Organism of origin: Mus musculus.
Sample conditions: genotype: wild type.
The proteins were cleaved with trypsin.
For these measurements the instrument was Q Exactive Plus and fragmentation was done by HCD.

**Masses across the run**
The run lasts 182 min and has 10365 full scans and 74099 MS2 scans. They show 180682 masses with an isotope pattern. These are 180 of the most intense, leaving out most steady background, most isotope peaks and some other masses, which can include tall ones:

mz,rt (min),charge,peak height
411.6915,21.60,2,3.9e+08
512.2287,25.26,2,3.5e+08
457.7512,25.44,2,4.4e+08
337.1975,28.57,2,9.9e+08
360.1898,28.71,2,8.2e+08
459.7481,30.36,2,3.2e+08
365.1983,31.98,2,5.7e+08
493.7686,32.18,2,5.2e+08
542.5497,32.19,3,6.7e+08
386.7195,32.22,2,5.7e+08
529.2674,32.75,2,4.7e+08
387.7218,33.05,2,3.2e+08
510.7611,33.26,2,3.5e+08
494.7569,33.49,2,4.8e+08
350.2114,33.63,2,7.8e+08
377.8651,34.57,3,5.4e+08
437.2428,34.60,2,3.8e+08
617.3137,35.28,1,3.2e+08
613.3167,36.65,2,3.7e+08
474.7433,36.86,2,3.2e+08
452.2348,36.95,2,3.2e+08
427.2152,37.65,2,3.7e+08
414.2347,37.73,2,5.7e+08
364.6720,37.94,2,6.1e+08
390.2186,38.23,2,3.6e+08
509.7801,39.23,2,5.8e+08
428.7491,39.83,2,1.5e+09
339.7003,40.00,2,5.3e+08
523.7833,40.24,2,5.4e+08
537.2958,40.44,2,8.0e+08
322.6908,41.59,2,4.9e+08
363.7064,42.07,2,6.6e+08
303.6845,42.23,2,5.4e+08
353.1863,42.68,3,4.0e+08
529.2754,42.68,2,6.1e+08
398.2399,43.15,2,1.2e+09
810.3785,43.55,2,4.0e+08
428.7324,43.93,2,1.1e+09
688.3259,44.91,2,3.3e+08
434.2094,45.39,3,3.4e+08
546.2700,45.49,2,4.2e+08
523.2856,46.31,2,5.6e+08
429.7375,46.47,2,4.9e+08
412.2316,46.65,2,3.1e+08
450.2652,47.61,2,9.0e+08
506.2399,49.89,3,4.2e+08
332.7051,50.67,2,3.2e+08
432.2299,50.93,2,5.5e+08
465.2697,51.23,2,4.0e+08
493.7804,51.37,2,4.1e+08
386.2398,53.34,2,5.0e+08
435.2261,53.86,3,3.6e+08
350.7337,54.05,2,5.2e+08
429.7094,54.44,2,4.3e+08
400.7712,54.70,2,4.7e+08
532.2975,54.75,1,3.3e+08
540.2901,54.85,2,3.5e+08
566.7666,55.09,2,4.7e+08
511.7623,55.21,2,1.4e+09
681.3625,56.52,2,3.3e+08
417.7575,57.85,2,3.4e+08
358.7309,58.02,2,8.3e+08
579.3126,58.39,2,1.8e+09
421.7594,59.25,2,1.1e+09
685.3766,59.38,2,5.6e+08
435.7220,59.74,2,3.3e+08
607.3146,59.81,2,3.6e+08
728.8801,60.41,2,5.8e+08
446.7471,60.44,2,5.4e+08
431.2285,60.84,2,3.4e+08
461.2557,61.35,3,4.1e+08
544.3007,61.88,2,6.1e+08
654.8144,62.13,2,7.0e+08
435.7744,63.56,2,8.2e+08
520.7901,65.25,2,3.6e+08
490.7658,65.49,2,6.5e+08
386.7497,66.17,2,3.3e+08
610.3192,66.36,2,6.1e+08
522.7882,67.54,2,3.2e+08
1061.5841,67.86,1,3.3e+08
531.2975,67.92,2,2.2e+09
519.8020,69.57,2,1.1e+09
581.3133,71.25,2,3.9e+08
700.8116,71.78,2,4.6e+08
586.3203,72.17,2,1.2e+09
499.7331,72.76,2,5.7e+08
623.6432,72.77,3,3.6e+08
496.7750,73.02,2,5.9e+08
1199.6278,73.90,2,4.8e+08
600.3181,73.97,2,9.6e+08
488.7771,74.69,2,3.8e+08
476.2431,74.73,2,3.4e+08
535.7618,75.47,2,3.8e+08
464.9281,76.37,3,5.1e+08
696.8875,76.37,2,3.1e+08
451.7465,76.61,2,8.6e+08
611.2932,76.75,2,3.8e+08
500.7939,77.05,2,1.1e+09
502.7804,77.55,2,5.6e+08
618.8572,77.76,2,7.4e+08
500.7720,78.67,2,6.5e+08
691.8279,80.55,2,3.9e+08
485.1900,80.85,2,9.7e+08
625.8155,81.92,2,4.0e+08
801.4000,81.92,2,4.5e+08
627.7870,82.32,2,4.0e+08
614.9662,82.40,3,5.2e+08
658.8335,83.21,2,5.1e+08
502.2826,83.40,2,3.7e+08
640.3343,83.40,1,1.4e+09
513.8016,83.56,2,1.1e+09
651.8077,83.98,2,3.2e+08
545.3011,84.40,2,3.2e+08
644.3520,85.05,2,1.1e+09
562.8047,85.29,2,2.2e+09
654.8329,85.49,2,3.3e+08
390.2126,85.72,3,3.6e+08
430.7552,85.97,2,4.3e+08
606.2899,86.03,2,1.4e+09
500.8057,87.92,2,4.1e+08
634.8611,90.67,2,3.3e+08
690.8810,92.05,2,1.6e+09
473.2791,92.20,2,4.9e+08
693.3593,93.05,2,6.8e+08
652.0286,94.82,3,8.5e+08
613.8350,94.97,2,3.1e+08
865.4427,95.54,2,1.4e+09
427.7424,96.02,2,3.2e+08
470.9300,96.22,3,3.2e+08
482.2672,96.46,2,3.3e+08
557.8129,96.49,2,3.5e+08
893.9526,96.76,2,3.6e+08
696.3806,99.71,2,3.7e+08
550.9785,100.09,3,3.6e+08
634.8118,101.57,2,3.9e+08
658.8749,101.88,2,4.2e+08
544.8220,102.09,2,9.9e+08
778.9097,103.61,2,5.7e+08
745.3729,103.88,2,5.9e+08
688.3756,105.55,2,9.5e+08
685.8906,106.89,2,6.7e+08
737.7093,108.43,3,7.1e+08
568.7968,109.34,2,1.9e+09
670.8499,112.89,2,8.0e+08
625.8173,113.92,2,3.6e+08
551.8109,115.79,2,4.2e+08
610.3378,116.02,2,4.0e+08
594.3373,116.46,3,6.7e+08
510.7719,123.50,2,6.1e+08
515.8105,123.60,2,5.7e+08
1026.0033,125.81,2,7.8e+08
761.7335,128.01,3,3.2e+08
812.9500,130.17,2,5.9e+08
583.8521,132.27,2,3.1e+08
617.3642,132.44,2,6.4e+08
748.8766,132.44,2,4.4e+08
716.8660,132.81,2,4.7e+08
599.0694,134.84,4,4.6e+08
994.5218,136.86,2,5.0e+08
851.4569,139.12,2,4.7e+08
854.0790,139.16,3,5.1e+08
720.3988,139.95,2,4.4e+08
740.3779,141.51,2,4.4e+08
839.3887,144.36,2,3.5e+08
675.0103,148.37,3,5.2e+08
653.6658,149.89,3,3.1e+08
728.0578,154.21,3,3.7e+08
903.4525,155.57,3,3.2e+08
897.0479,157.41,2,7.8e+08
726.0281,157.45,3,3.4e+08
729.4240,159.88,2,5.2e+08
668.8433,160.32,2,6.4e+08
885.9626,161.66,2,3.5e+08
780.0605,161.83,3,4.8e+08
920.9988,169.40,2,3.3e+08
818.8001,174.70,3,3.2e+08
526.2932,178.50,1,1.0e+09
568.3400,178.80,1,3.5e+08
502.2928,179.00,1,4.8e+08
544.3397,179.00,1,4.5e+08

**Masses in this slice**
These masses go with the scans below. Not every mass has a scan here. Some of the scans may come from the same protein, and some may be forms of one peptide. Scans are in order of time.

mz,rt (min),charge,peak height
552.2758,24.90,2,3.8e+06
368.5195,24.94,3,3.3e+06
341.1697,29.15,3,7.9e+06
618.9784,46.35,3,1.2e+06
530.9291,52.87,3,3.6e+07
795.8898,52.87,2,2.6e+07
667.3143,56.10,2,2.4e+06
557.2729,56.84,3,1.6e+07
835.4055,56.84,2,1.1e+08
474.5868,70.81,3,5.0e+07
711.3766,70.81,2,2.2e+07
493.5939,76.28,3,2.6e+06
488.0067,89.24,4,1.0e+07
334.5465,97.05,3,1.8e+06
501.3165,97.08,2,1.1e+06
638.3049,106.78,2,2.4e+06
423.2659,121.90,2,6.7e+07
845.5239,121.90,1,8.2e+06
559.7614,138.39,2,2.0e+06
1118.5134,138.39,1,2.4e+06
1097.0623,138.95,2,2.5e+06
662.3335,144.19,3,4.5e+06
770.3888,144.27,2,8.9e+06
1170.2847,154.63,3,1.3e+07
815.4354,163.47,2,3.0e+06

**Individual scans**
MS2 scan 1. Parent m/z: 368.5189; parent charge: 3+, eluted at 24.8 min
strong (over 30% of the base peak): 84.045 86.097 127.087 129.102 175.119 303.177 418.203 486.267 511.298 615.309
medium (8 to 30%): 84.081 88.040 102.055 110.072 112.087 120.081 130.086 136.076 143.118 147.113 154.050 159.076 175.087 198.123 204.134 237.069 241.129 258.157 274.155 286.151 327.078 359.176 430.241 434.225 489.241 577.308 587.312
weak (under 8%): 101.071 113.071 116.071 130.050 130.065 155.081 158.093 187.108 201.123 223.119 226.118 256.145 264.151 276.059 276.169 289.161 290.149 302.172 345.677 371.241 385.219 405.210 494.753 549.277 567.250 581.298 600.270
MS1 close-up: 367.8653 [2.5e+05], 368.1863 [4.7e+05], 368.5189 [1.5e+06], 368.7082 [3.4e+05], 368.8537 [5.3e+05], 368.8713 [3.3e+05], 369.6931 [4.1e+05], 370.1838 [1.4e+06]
Sequences that fit:
- TRIDEAN[Deamidated]QR, probability 99%
Source protein: Synaptosomal-associated protein 25 (Snap25, P60879)
Ion assignments: immonium E-H2O = 84.045, immonium L/I = 86.097, immonium D = 88.040, immonium Q = 101.071, immonium E = 102.055, immonium R-NH3 = 112.087, y1-NH3 = 158.093, y1 = 175.119, b2-NH3 = 241.129, b2 = 258.157, y2-NH3 = 286.151, y2 = 303.177, b3 = 371.241, internal RID = 385.219, y3 = 418.203, b4 = 486.267, y4 = 489.241, a5 = 587.312, y5-H2O = 600.270, b5 = 615.309

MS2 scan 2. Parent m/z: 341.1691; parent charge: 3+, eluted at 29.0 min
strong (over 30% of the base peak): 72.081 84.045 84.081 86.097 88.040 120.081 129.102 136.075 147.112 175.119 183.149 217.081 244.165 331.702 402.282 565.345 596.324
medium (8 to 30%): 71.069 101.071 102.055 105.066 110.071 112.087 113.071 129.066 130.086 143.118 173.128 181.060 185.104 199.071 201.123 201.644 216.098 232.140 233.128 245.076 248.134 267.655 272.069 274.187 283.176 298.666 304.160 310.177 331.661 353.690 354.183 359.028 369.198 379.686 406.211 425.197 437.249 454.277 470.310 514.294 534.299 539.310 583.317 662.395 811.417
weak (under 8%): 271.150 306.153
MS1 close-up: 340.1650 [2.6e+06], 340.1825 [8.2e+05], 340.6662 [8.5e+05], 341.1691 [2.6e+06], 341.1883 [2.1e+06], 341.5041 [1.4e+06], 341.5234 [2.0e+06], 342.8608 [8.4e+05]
Sequences that fit:
- DEDPYVRK, probability 99%
Source protein: AP-2 complex subunit beta (Ap2b1, Q9DBG3) (or a close relative)
Ion assignments: immonium V = 72.081, immonium E-H2O = 84.045, immonium K-NH3 = 84.081, a1 = 88.040, immonium E = 102.055, immonium R-NH3 = 112.087, y1-H2O = 129.102, y1-NH3 = 130.086, immonium Y = 136.075, y1 = 147.112, y3(2+) = 201.644, a2 = 217.081, b2 = 245.076, y4(2+) = 283.176, y5(2+) = 331.702, y3 = 402.282, y4 = 565.345, y5 = 662.395

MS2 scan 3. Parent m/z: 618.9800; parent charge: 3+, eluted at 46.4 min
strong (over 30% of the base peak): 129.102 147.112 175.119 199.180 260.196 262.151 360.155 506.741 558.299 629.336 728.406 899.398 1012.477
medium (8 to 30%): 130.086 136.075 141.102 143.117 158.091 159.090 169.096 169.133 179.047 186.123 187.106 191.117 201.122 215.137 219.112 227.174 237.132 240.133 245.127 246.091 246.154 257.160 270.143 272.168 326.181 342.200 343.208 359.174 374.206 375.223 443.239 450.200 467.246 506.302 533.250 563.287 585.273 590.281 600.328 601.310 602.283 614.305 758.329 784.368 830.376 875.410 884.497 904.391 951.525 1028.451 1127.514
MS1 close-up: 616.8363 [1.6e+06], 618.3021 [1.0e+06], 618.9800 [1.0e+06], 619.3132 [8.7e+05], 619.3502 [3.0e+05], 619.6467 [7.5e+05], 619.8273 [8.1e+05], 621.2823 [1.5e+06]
Sequences that fit:
- [Carbamidomethyl]-KAWGNNQDGVVASQPAR, probability 60%
- K[Carbamidomethyl]AWGNNQDGVVASQPAR, probability 30%
Source protein: Synaptosomal-associated protein 25 (Snap25, P60879)
Ion assignments for the leading candidate: y1-NH3 = 158.091, immonium W = 159.090, y1 = 175.119, b1 = 186.123, b2-NH3 = 240.133, y2 = 246.154, b2 = 257.160, y3-NH3 = 326.181, y3 = 343.208, b3 = 443.239, y5 = 558.299, b5 = 614.305, y6 = 629.336, y7 = 728.406, y9 = 884.497, b9 = 1028.451, b10 = 1127.514

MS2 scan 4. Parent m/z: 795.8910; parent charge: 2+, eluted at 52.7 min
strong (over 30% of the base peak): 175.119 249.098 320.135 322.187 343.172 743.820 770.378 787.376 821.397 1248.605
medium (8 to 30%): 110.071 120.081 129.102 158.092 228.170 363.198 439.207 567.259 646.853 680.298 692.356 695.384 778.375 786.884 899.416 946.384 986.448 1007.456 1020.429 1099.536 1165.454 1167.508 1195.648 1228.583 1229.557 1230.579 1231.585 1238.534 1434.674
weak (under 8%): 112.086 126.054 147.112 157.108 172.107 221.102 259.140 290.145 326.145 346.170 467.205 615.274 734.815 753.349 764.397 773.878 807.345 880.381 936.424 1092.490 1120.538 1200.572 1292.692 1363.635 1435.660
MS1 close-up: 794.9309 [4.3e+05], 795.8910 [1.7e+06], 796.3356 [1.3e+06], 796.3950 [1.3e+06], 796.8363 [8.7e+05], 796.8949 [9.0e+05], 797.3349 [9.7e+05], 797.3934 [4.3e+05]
Sequences that fit:
- RADQLADESLESTR, probability 99%
Source protein: Synaptosomal-associated protein 25 (Snap25, P60879)
Ion assignments: immonium R-NH3 = 112.086, y1-H2O = 157.108, y1-NH3 = 158.092, y1 = 175.119, y2-NH3 = 259.140, b3-NH3 = 326.145, b3 = 343.172, y3-NH3 = 346.170, y3 = 363.198, y6 = 692.356, b7-NH3 = 753.349, b7 = 770.378, precursor-H2O(2+) = 786.884, precursor-NH3(2+) = 787.376, y7 = 821.397, b8 = 899.416, y8 = 936.424, b9 = 986.448, y9 = 1007.456, b10 = 1099.536, y10 = 1120.538, b11 = 1228.583, y11-NH3 = 1231.585, y11 = 1248.605, y12 = 1363.635, y13 = 1434.674

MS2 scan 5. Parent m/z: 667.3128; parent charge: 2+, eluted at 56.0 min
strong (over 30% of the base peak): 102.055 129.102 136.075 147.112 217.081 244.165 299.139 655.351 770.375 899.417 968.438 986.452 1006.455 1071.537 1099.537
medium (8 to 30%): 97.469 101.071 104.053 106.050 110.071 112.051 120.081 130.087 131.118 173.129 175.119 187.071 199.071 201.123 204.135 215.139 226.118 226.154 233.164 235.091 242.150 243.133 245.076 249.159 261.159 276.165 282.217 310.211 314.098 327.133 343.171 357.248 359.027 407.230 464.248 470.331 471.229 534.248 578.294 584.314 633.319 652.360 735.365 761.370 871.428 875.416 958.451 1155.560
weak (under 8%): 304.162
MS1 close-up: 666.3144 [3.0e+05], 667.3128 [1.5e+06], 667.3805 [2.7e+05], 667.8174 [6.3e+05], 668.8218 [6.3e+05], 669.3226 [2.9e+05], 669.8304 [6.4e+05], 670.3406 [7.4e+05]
Against scan 4, this peptide measures about 257.16 Da lighter. Shared peaks include that scan's b3, b7, b8, b9 and b10.
Sequences that fit:
- RADQLADESLES, probability 99%
Source protein: Synaptosomal-associated protein 25 (Snap25, P60879)
Ion assignments: immonium Q = 101.071, immonium E = 102.055, y1 = 106.050, y2-H2O = 217.081, y2 = 235.091, b3 = 343.171, b4 = 471.229, b5 = 584.314, b6 = 655.351, b7 = 770.375, a8 = 871.428, b8 = 899.417, a9 = 958.451, b9-H2O = 968.438, b9 = 986.452, a10 = 1071.537, b10 = 1099.537

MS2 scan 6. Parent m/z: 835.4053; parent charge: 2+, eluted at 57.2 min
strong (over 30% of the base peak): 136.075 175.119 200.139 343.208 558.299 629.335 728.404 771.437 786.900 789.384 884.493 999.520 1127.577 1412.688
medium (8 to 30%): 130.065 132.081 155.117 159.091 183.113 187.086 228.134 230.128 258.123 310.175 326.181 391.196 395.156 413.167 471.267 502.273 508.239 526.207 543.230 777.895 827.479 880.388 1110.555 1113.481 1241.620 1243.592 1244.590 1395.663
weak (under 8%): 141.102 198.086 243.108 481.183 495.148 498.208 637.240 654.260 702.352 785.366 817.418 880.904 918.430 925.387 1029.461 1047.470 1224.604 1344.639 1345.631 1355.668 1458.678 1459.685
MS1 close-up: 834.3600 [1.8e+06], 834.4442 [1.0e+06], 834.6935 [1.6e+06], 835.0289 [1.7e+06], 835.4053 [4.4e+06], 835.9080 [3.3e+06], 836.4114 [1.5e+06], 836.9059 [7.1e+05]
Sequences that fit:
- AWGNNQDGVVASQPAR, probability 99%
Source protein: Synaptosomal-associated protein 25 (Snap25, P60879)
Ion assignments: immonium W = 159.091, y1 = 175.119, a2 = 230.128, internal NQ = 243.108, b2 = 258.123, y3-NH3 = 326.181, y3 = 343.208, y4 = 471.267, b5-NH3 = 526.207, b5 = 543.230, y5 = 558.299, y6 = 629.335, b6-NH3 = 654.260, y7 = 728.404, y8 = 827.479, y9 = 884.493, y10 = 999.520, y11-NH3 = 1110.555, y11 = 1127.577, y12-NH3 = 1224.604, y12 = 1241.620, y13 = 1355.668, y14-NH3 = 1395.663, y14 = 1412.688

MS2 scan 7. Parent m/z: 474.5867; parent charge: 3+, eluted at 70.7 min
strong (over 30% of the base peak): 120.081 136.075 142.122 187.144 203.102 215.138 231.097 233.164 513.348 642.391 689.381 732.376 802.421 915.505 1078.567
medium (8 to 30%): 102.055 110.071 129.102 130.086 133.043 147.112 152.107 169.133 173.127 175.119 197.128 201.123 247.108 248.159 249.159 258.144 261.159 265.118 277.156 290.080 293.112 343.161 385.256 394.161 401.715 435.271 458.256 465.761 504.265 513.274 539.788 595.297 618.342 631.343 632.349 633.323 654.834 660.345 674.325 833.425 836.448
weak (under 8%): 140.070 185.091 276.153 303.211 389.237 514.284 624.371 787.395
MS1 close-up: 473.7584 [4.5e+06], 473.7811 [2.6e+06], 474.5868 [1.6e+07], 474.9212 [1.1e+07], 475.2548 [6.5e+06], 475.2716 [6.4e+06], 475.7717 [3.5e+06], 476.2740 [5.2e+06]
Sequences that fit:
- ITEYLC[Carbamidomethyl]EPLRK, probability 99%
Source protein: AP-2 complex subunit beta (Ap2b1, Q9DBG3) (or a close relative)
Ion assignments: immonium E = 102.055, y1-H2O = 129.102, y1-NH3 = 130.086, immonium C(cam) = 133.043, immonium Y = 136.075, y1 = 147.112, a2 = 187.144, b2-H2O = 197.128, internal TE-CO = 203.102, b2 = 215.138, internal TE = 231.097, internal YL-CO = 249.159, internal EY-CO = 265.118, internal YL = 277.156, internal C[Carbamidomethyl]E = 290.080, internal EY = 293.112, y2 = 303.211, internal TEY = 394.161, y6(2+) = 401.715, y7(2+) = 458.256, y4 = 513.348, y8(2+) = 539.788, y5 = 642.391, y10(2+) = 654.834, y6 = 802.421, y7 = 915.505, y8 = 1078.567

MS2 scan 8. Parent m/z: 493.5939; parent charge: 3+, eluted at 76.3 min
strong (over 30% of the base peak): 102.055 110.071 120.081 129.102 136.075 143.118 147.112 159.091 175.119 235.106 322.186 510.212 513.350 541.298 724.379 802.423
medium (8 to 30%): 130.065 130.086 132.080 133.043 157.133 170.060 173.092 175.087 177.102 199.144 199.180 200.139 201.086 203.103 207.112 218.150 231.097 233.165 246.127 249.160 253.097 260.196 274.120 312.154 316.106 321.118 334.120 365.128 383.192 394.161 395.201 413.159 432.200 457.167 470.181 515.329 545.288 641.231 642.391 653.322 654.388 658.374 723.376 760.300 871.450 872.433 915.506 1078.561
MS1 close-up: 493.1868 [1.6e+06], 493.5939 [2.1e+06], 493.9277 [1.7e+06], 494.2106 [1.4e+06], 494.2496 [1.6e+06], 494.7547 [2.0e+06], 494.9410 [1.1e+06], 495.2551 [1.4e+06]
Relative to scan 7, this peptide measures about 57.02 Da heavier. Recurring here: scan 7's y1, y4, y5, y6, y7 and y8.
Sequences that fit:
- [Carbamidomethyl]-ITEYLC[Carbamidomethyl]EPLRK, probability 70%
- something unlisted, probability 30%
Source protein: AP-2 complex subunit beta (Ap2b1, Q9DBG3) (or a close relative), if the peptide is right
Ion assignments: immonium E = 102.055, y1-H2O = 129.102, y1-NH3 = 130.086, immonium C(cam) = 133.043, immonium Y = 136.075, a1 = 143.118, y1 = 147.112, y3-NH3(2+) = 200.139, b3-H2O = 383.192, internal TEY = 394.161, y4 = 513.350, y5 = 642.391, y6 = 802.423, y7 = 915.506, y8 = 1078.561

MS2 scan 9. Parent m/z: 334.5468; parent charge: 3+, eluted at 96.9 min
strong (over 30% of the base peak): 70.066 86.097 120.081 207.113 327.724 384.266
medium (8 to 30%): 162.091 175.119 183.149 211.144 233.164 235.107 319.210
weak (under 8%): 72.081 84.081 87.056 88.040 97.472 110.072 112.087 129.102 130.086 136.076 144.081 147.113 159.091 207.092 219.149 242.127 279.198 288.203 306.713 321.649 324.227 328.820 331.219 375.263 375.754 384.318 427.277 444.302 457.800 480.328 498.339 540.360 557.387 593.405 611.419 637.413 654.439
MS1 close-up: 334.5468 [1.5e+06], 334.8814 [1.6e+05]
Sequences that fit:
- SFLPLLRR, probability 99%
Source protein: D-beta-hydroxybutyrate dehydrogenase, mitochondrial (Bdh1, Q80XN0)
Ion assignments: immonium P = 70.066, immonium L/I = 86.097, immonium R-NH3 = 112.087, immonium F = 120.081, y1 = 175.119, internal LP-CO = 183.149, a2 = 207.113, internal LP = 211.144, b2 = 235.107, y4(2+) = 279.198, y5-NH3(2+) = 319.210, internal LPL = 324.227, y5(2+) = 327.724, y2 = 331.219, y6-NH3(2+) = 375.754, y6(2+) = 384.266, y3-NH3 = 427.277, y3 = 444.302, y7(2+) = 457.800, internal PLLR = 480.328, y4-NH3 = 540.360, y4 = 557.387, y5-NH3 = 637.413, y5 = 654.439

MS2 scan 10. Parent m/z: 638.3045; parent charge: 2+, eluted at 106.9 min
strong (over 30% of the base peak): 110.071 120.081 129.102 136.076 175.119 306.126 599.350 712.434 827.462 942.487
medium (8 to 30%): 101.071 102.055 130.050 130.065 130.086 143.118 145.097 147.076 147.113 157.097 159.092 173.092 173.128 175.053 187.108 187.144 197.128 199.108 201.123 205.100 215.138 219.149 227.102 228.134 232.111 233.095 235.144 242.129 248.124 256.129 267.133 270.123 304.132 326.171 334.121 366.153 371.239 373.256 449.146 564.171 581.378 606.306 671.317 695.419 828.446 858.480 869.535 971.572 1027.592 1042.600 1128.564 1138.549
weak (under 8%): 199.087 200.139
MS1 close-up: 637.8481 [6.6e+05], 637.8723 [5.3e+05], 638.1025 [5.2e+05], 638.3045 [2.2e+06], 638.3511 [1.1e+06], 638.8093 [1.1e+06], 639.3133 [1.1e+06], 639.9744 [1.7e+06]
Sequences that fit:
- M[Oxidation]WDDLPEVVR, probability 99%
Source protein: D-beta-hydroxybutyrate dehydrogenase, mitochondrial (Bdh1, Q80XN0)
Ion assignments: immonium E = 102.055, immonium W = 159.092, y1 = 175.119, b2-CH4SO = 270.123, a2 = 306.126, internal DLP = 326.171, b2 = 334.121, y3 = 373.256, b3 = 449.146, b4 = 564.171, y5 = 599.350, precursor-CH4SO(2+) = 606.306, y6 = 712.434, y7 = 827.462, y8 = 942.487, y9 = 1128.564
Another precursor seems to contribute: TMALYNPIPVR (2+), giving b2 = 233.095, b3 = 304.132, y3 = 371.239, y5 = 581.378, y6 = 695.419, y7 = 858.480, y9 = 1042.600

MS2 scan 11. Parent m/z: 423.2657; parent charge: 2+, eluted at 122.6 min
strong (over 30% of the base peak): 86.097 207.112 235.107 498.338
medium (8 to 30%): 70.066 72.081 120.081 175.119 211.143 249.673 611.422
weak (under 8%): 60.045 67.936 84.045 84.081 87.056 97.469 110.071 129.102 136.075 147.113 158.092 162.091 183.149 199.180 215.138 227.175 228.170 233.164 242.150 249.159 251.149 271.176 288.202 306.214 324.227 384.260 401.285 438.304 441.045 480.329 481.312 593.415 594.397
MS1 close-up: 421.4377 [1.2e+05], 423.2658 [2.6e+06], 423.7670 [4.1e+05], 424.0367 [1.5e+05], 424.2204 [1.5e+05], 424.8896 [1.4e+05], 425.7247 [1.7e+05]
Relative to scan 9, the neutral mass is about 156.10 Da lighter. Recurring here: scan 9's b2 and y1. Moved by the same mass, divided by the ion's charge: scan 9's y3 to 288.202 (y2 here), y4 to 401.285 (y3 here), y5 to 498.338 (y4 here), y5(2+) to 249.673 (y4(2+) here), y6(2+) to 306.214 (y5(2+) here).
Sequences that fit:
- SFLPLLR, probability 90%
- SFIPLLR, probability 5%
Source protein: D-beta-hydroxybutyrate dehydrogenase, mitochondrial (Bdh1, Q80XN0) (or a close relative)
Ion assignments for the leading candidate: a1 = 60.045, immonium P = 70.066, immonium L/I = 86.097, immonium F = 120.081, y1-NH3 = 158.092, y1 = 175.119, internal LP-CO = 183.149, internal LL-CO = 199.180, a2 = 207.112, internal LP = 211.143, internal LL = 227.175, b2 = 235.107, y4(2+) = 249.673, y2-NH3 = 271.176, y2 = 288.202, y5(2+) = 306.214, internal LPL = 324.227, y3-NH3 = 384.260, y3 = 401.285, y4-H2O = 480.329, y4-NH3 = 481.312, y4 = 498.338, y5-NH3 = 594.397, y5 = 611.422

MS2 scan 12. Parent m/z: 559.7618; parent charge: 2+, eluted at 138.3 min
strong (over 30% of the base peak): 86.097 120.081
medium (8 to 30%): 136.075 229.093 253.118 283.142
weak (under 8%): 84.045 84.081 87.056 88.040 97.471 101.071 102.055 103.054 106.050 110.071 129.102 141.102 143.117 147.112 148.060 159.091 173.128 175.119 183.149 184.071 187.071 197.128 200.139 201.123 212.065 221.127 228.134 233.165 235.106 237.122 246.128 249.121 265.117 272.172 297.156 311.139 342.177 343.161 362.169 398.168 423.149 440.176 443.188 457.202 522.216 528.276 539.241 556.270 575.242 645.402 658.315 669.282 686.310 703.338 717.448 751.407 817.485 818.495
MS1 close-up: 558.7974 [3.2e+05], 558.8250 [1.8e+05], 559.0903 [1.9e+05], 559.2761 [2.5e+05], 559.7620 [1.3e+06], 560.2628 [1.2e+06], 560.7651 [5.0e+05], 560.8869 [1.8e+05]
Sequences that fit:
- NNIDVFYFS, probability 99%
Source protein: AP-2 complex subunit beta (Ap2b1, Q9DBG3) (or a close relative)
Ion assignments: immonium L/I = 86.097, a1 = 87.056, y1-H2O = 88.040, y1 = 106.050, immonium F = 120.081, immonium Y = 136.075, internal NI-CO = 200.139, b2-NH3 = 212.065, internal NI = 228.134, b2 = 229.093, y2-H2O = 235.106, y2 = 253.118, internal FY-CO = 283.142, internal FY = 311.139, b3 = 342.177, internal NID = 343.161, internal DVF = 362.169, y3-H2O = 398.168, b4-NH3 = 440.176, b4 = 457.202, a5 = 528.276, b5-NH3 = 539.241, b5 = 556.270, b6-NH3 = 686.310, b6 = 703.338

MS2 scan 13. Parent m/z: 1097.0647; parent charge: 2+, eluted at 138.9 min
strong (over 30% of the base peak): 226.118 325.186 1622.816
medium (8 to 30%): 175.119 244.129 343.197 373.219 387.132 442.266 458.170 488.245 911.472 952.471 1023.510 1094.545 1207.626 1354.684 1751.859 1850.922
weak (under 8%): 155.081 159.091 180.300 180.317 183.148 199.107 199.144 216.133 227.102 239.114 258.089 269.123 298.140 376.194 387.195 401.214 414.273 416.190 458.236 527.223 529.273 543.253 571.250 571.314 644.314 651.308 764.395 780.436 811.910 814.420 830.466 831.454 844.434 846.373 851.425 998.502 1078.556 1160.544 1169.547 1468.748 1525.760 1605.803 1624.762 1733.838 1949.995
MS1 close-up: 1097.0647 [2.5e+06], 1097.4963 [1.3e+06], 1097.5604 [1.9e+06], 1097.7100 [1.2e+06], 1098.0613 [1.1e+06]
Sequences that fit:
- [Carbamidomethyl]-VSVVEPGNFIAATSLYSPER, probability 70%
- something unlisted, probability 30%
Source protein: D-beta-hydroxybutyrate dehydrogenase, mitochondrial (Bdh1, Q80XN0), if the peptide is right
Ion assignments: internal PG = 155.081, y1 = 175.119, internal EP-CO = 199.107, internal VV = 199.144, a2 = 216.133, b2-H2O = 226.118, internal EP = 227.102, b2 = 244.129, internal PGN = 269.123, b3-H2O = 325.186, b3 = 343.197, y3 = 401.214, a4 = 414.273, internal PGNF = 416.190, b4 = 442.266, y4 = 488.245, internal PGNFI = 529.273, y5 = 651.308, y6 = 764.395, y15(2+) = 811.910, y7 = 851.425, y8 = 952.471, y9 = 1023.510, y10 = 1094.545, y11 = 1207.626, y13 = 1468.748, y14 = 1525.760, y15 = 1622.816, y16-H2O = 1733.838, y16 = 1751.859, y17 = 1850.922, y18 = 1949.995

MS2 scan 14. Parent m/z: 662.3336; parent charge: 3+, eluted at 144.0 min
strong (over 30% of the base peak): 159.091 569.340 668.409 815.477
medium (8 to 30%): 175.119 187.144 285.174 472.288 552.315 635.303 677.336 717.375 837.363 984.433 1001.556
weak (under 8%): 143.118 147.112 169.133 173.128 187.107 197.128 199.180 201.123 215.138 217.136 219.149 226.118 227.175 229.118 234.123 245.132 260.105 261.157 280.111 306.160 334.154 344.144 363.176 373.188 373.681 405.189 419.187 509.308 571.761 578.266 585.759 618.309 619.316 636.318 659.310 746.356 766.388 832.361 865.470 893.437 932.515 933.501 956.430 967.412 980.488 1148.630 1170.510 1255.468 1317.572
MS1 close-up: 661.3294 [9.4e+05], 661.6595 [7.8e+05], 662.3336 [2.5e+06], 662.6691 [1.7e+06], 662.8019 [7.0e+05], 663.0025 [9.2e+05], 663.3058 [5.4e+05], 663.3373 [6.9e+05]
Sequences that fit:
- PQHTNVC[Carbamidomethyl]FWFVPPSLR, probability 99%
Source protein: Glutamate decarboxylase 2 (Gad2, P48320)
Ion assignments: immonium W = 159.091, internal VP-CO = 169.133, internal SL-CO = 173.128, y1 = 175.119, internal VP = 197.128, internal SL = 201.123, b2 = 226.118, internal VC[Carbamidomethyl] = 260.105, y5(2+) = 285.174, internal FW-CO = 306.160, internal FW = 334.154, b3 = 363.176, b7(2+) = 419.187, y4 = 472.288, y5-NH3 = 552.315, y5 = 569.340, b5 = 578.266, b9(2+) = 585.759, y6 = 668.409, b6 = 677.336, y7 = 815.477, b7 = 837.363, b8-NH3 = 967.412, b8 = 984.433, y8 = 1001.556, y9 = 1148.630, b9 = 1170.510, b10 = 1317.572

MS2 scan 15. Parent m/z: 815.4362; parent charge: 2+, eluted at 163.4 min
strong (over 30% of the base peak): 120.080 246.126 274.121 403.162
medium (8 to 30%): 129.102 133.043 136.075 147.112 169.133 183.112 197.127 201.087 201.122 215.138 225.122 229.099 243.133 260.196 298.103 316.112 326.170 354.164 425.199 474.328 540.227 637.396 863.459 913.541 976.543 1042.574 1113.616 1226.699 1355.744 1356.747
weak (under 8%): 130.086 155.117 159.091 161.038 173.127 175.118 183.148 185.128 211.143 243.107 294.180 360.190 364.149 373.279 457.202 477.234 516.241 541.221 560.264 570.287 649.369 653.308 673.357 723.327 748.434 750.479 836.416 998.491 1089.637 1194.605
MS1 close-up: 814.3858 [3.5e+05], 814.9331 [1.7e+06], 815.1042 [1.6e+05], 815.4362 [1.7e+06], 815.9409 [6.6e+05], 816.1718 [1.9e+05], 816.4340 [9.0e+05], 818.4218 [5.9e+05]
Sequences that fit:
- C[Carbamidomethyl]LELAEYLYTIIK via the M+1 peak, probability 99%
Source protein: Glutamate decarboxylase 2 (Gad2, P48320)
Ion assignments: y1-H2O = 129.102, y1-NH3 = 130.086, a1 = 133.043, immonium Y = 136.075, y1 = 147.112, internal LA = 185.128, internal TI-H2O = 197.127, internal AE = 201.087, internal TI = 215.138, internal LE-H2O = 225.122, internal LE = 243.133, a2 = 246.126, y2 = 260.196, b2 = 274.121, internal AEY = 364.149, y3 = 373.279, b3 = 403.162, y4 = 474.328, internal LAEY = 477.234, b4 = 516.241, y5 = 637.396, y6 = 750.479, y7 = 913.541, y8 = 1042.574, y9 = 1113.616, y10 = 1226.699, y11 = 1355.744, y11 isotope = 1356.747

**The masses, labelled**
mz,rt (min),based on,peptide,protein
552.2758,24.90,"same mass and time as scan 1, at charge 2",TRIDEAN[Deamidated]QR,Snap25
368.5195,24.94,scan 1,TRIDEAN[Deamidated]QR,Snap25
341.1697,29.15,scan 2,DEDPYVRK,Ap2b1 (or a close relative)
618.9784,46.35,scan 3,[Carbamidomethyl]-KAWGNNQDGVVASQPAR (site uncertain),Snap25
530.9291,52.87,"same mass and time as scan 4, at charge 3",RADQLADESLESTR,Snap25
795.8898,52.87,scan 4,RADQLADESLESTR,Snap25
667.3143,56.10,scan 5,RADQLADESLES,Snap25
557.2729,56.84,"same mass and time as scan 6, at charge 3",AWGNNQDGVVASQPAR,Snap25
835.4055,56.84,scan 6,AWGNNQDGVVASQPAR,Snap25
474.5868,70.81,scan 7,ITEYLC[Carbamidomethyl]EPLRK,Ap2b1 (or a close relative)
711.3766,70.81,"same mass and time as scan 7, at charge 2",ITEYLC[Carbamidomethyl]EPLRK,Ap2b1 (or a close relative)
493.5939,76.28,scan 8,[Carbamidomethyl]-ITEYLC[Carbamidomethyl]EPLRK (uncertain),"Ap2b1 (or a close relative), if the peptide is right"
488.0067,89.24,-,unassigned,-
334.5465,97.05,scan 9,SFLPLLRR,Bdh1
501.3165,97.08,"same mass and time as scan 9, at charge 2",SFLPLLRR,Bdh1
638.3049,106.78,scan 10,M[Oxidation]WDDLPEVVR,Bdh1
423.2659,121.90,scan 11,SFLPLLR,Bdh1 (or a close relative)
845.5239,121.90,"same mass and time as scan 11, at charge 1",SFLPLLR,Bdh1 (or a close relative)
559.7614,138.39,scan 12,NNIDVFYFS,Ap2b1 (or a close relative)
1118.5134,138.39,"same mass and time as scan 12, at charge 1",NNIDVFYFS,Ap2b1 (or a close relative)
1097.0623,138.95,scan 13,[Carbamidomethyl]-VSVVEPGNFIAATSLYSPER (uncertain),"Bdh1, if the peptide is right"
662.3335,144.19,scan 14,PQHTNVC[Carbamidomethyl]FWFVPPSLR,Gad2
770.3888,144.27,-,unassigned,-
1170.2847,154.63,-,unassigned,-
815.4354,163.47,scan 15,C[Carbamidomethyl]LELAEYLYTIIK via the M+1 peak,Gad2

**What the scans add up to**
- Scans 1, 3, 4, 5 and 6: 5 peptides of Synaptosomal-associated protein 25 (Snap25, P60879). These scans cover residues 17-30, 103-119 and 190-198 of its 206 residues.
- Scans 2, 7 and 12: 3 peptides of AP-2 complex subunit beta (Ap2b1, Q9DBG3). These scans cover residues 118-128, 132-139 and 809-817 of its 937 residues. Each could also come from a close relative. Scan 8 may belong here too.
- Scans 9, 10 and 11: 3 peptides of D-beta-hydroxybutyrate dehydrogenase, mitochondrial (Bdh1, Q80XN0). These scans cover residues 178-185 and 260-269 of its 343 residues. 1 of the peptides could also come from a close relative. Scan 13 may belong here too.
- Scans 14 and 15: 2 peptides of Glutamate decarboxylase 2 (Gad2, P48320). These scans cover residues 474-486 and 499-514 of its 585 residues.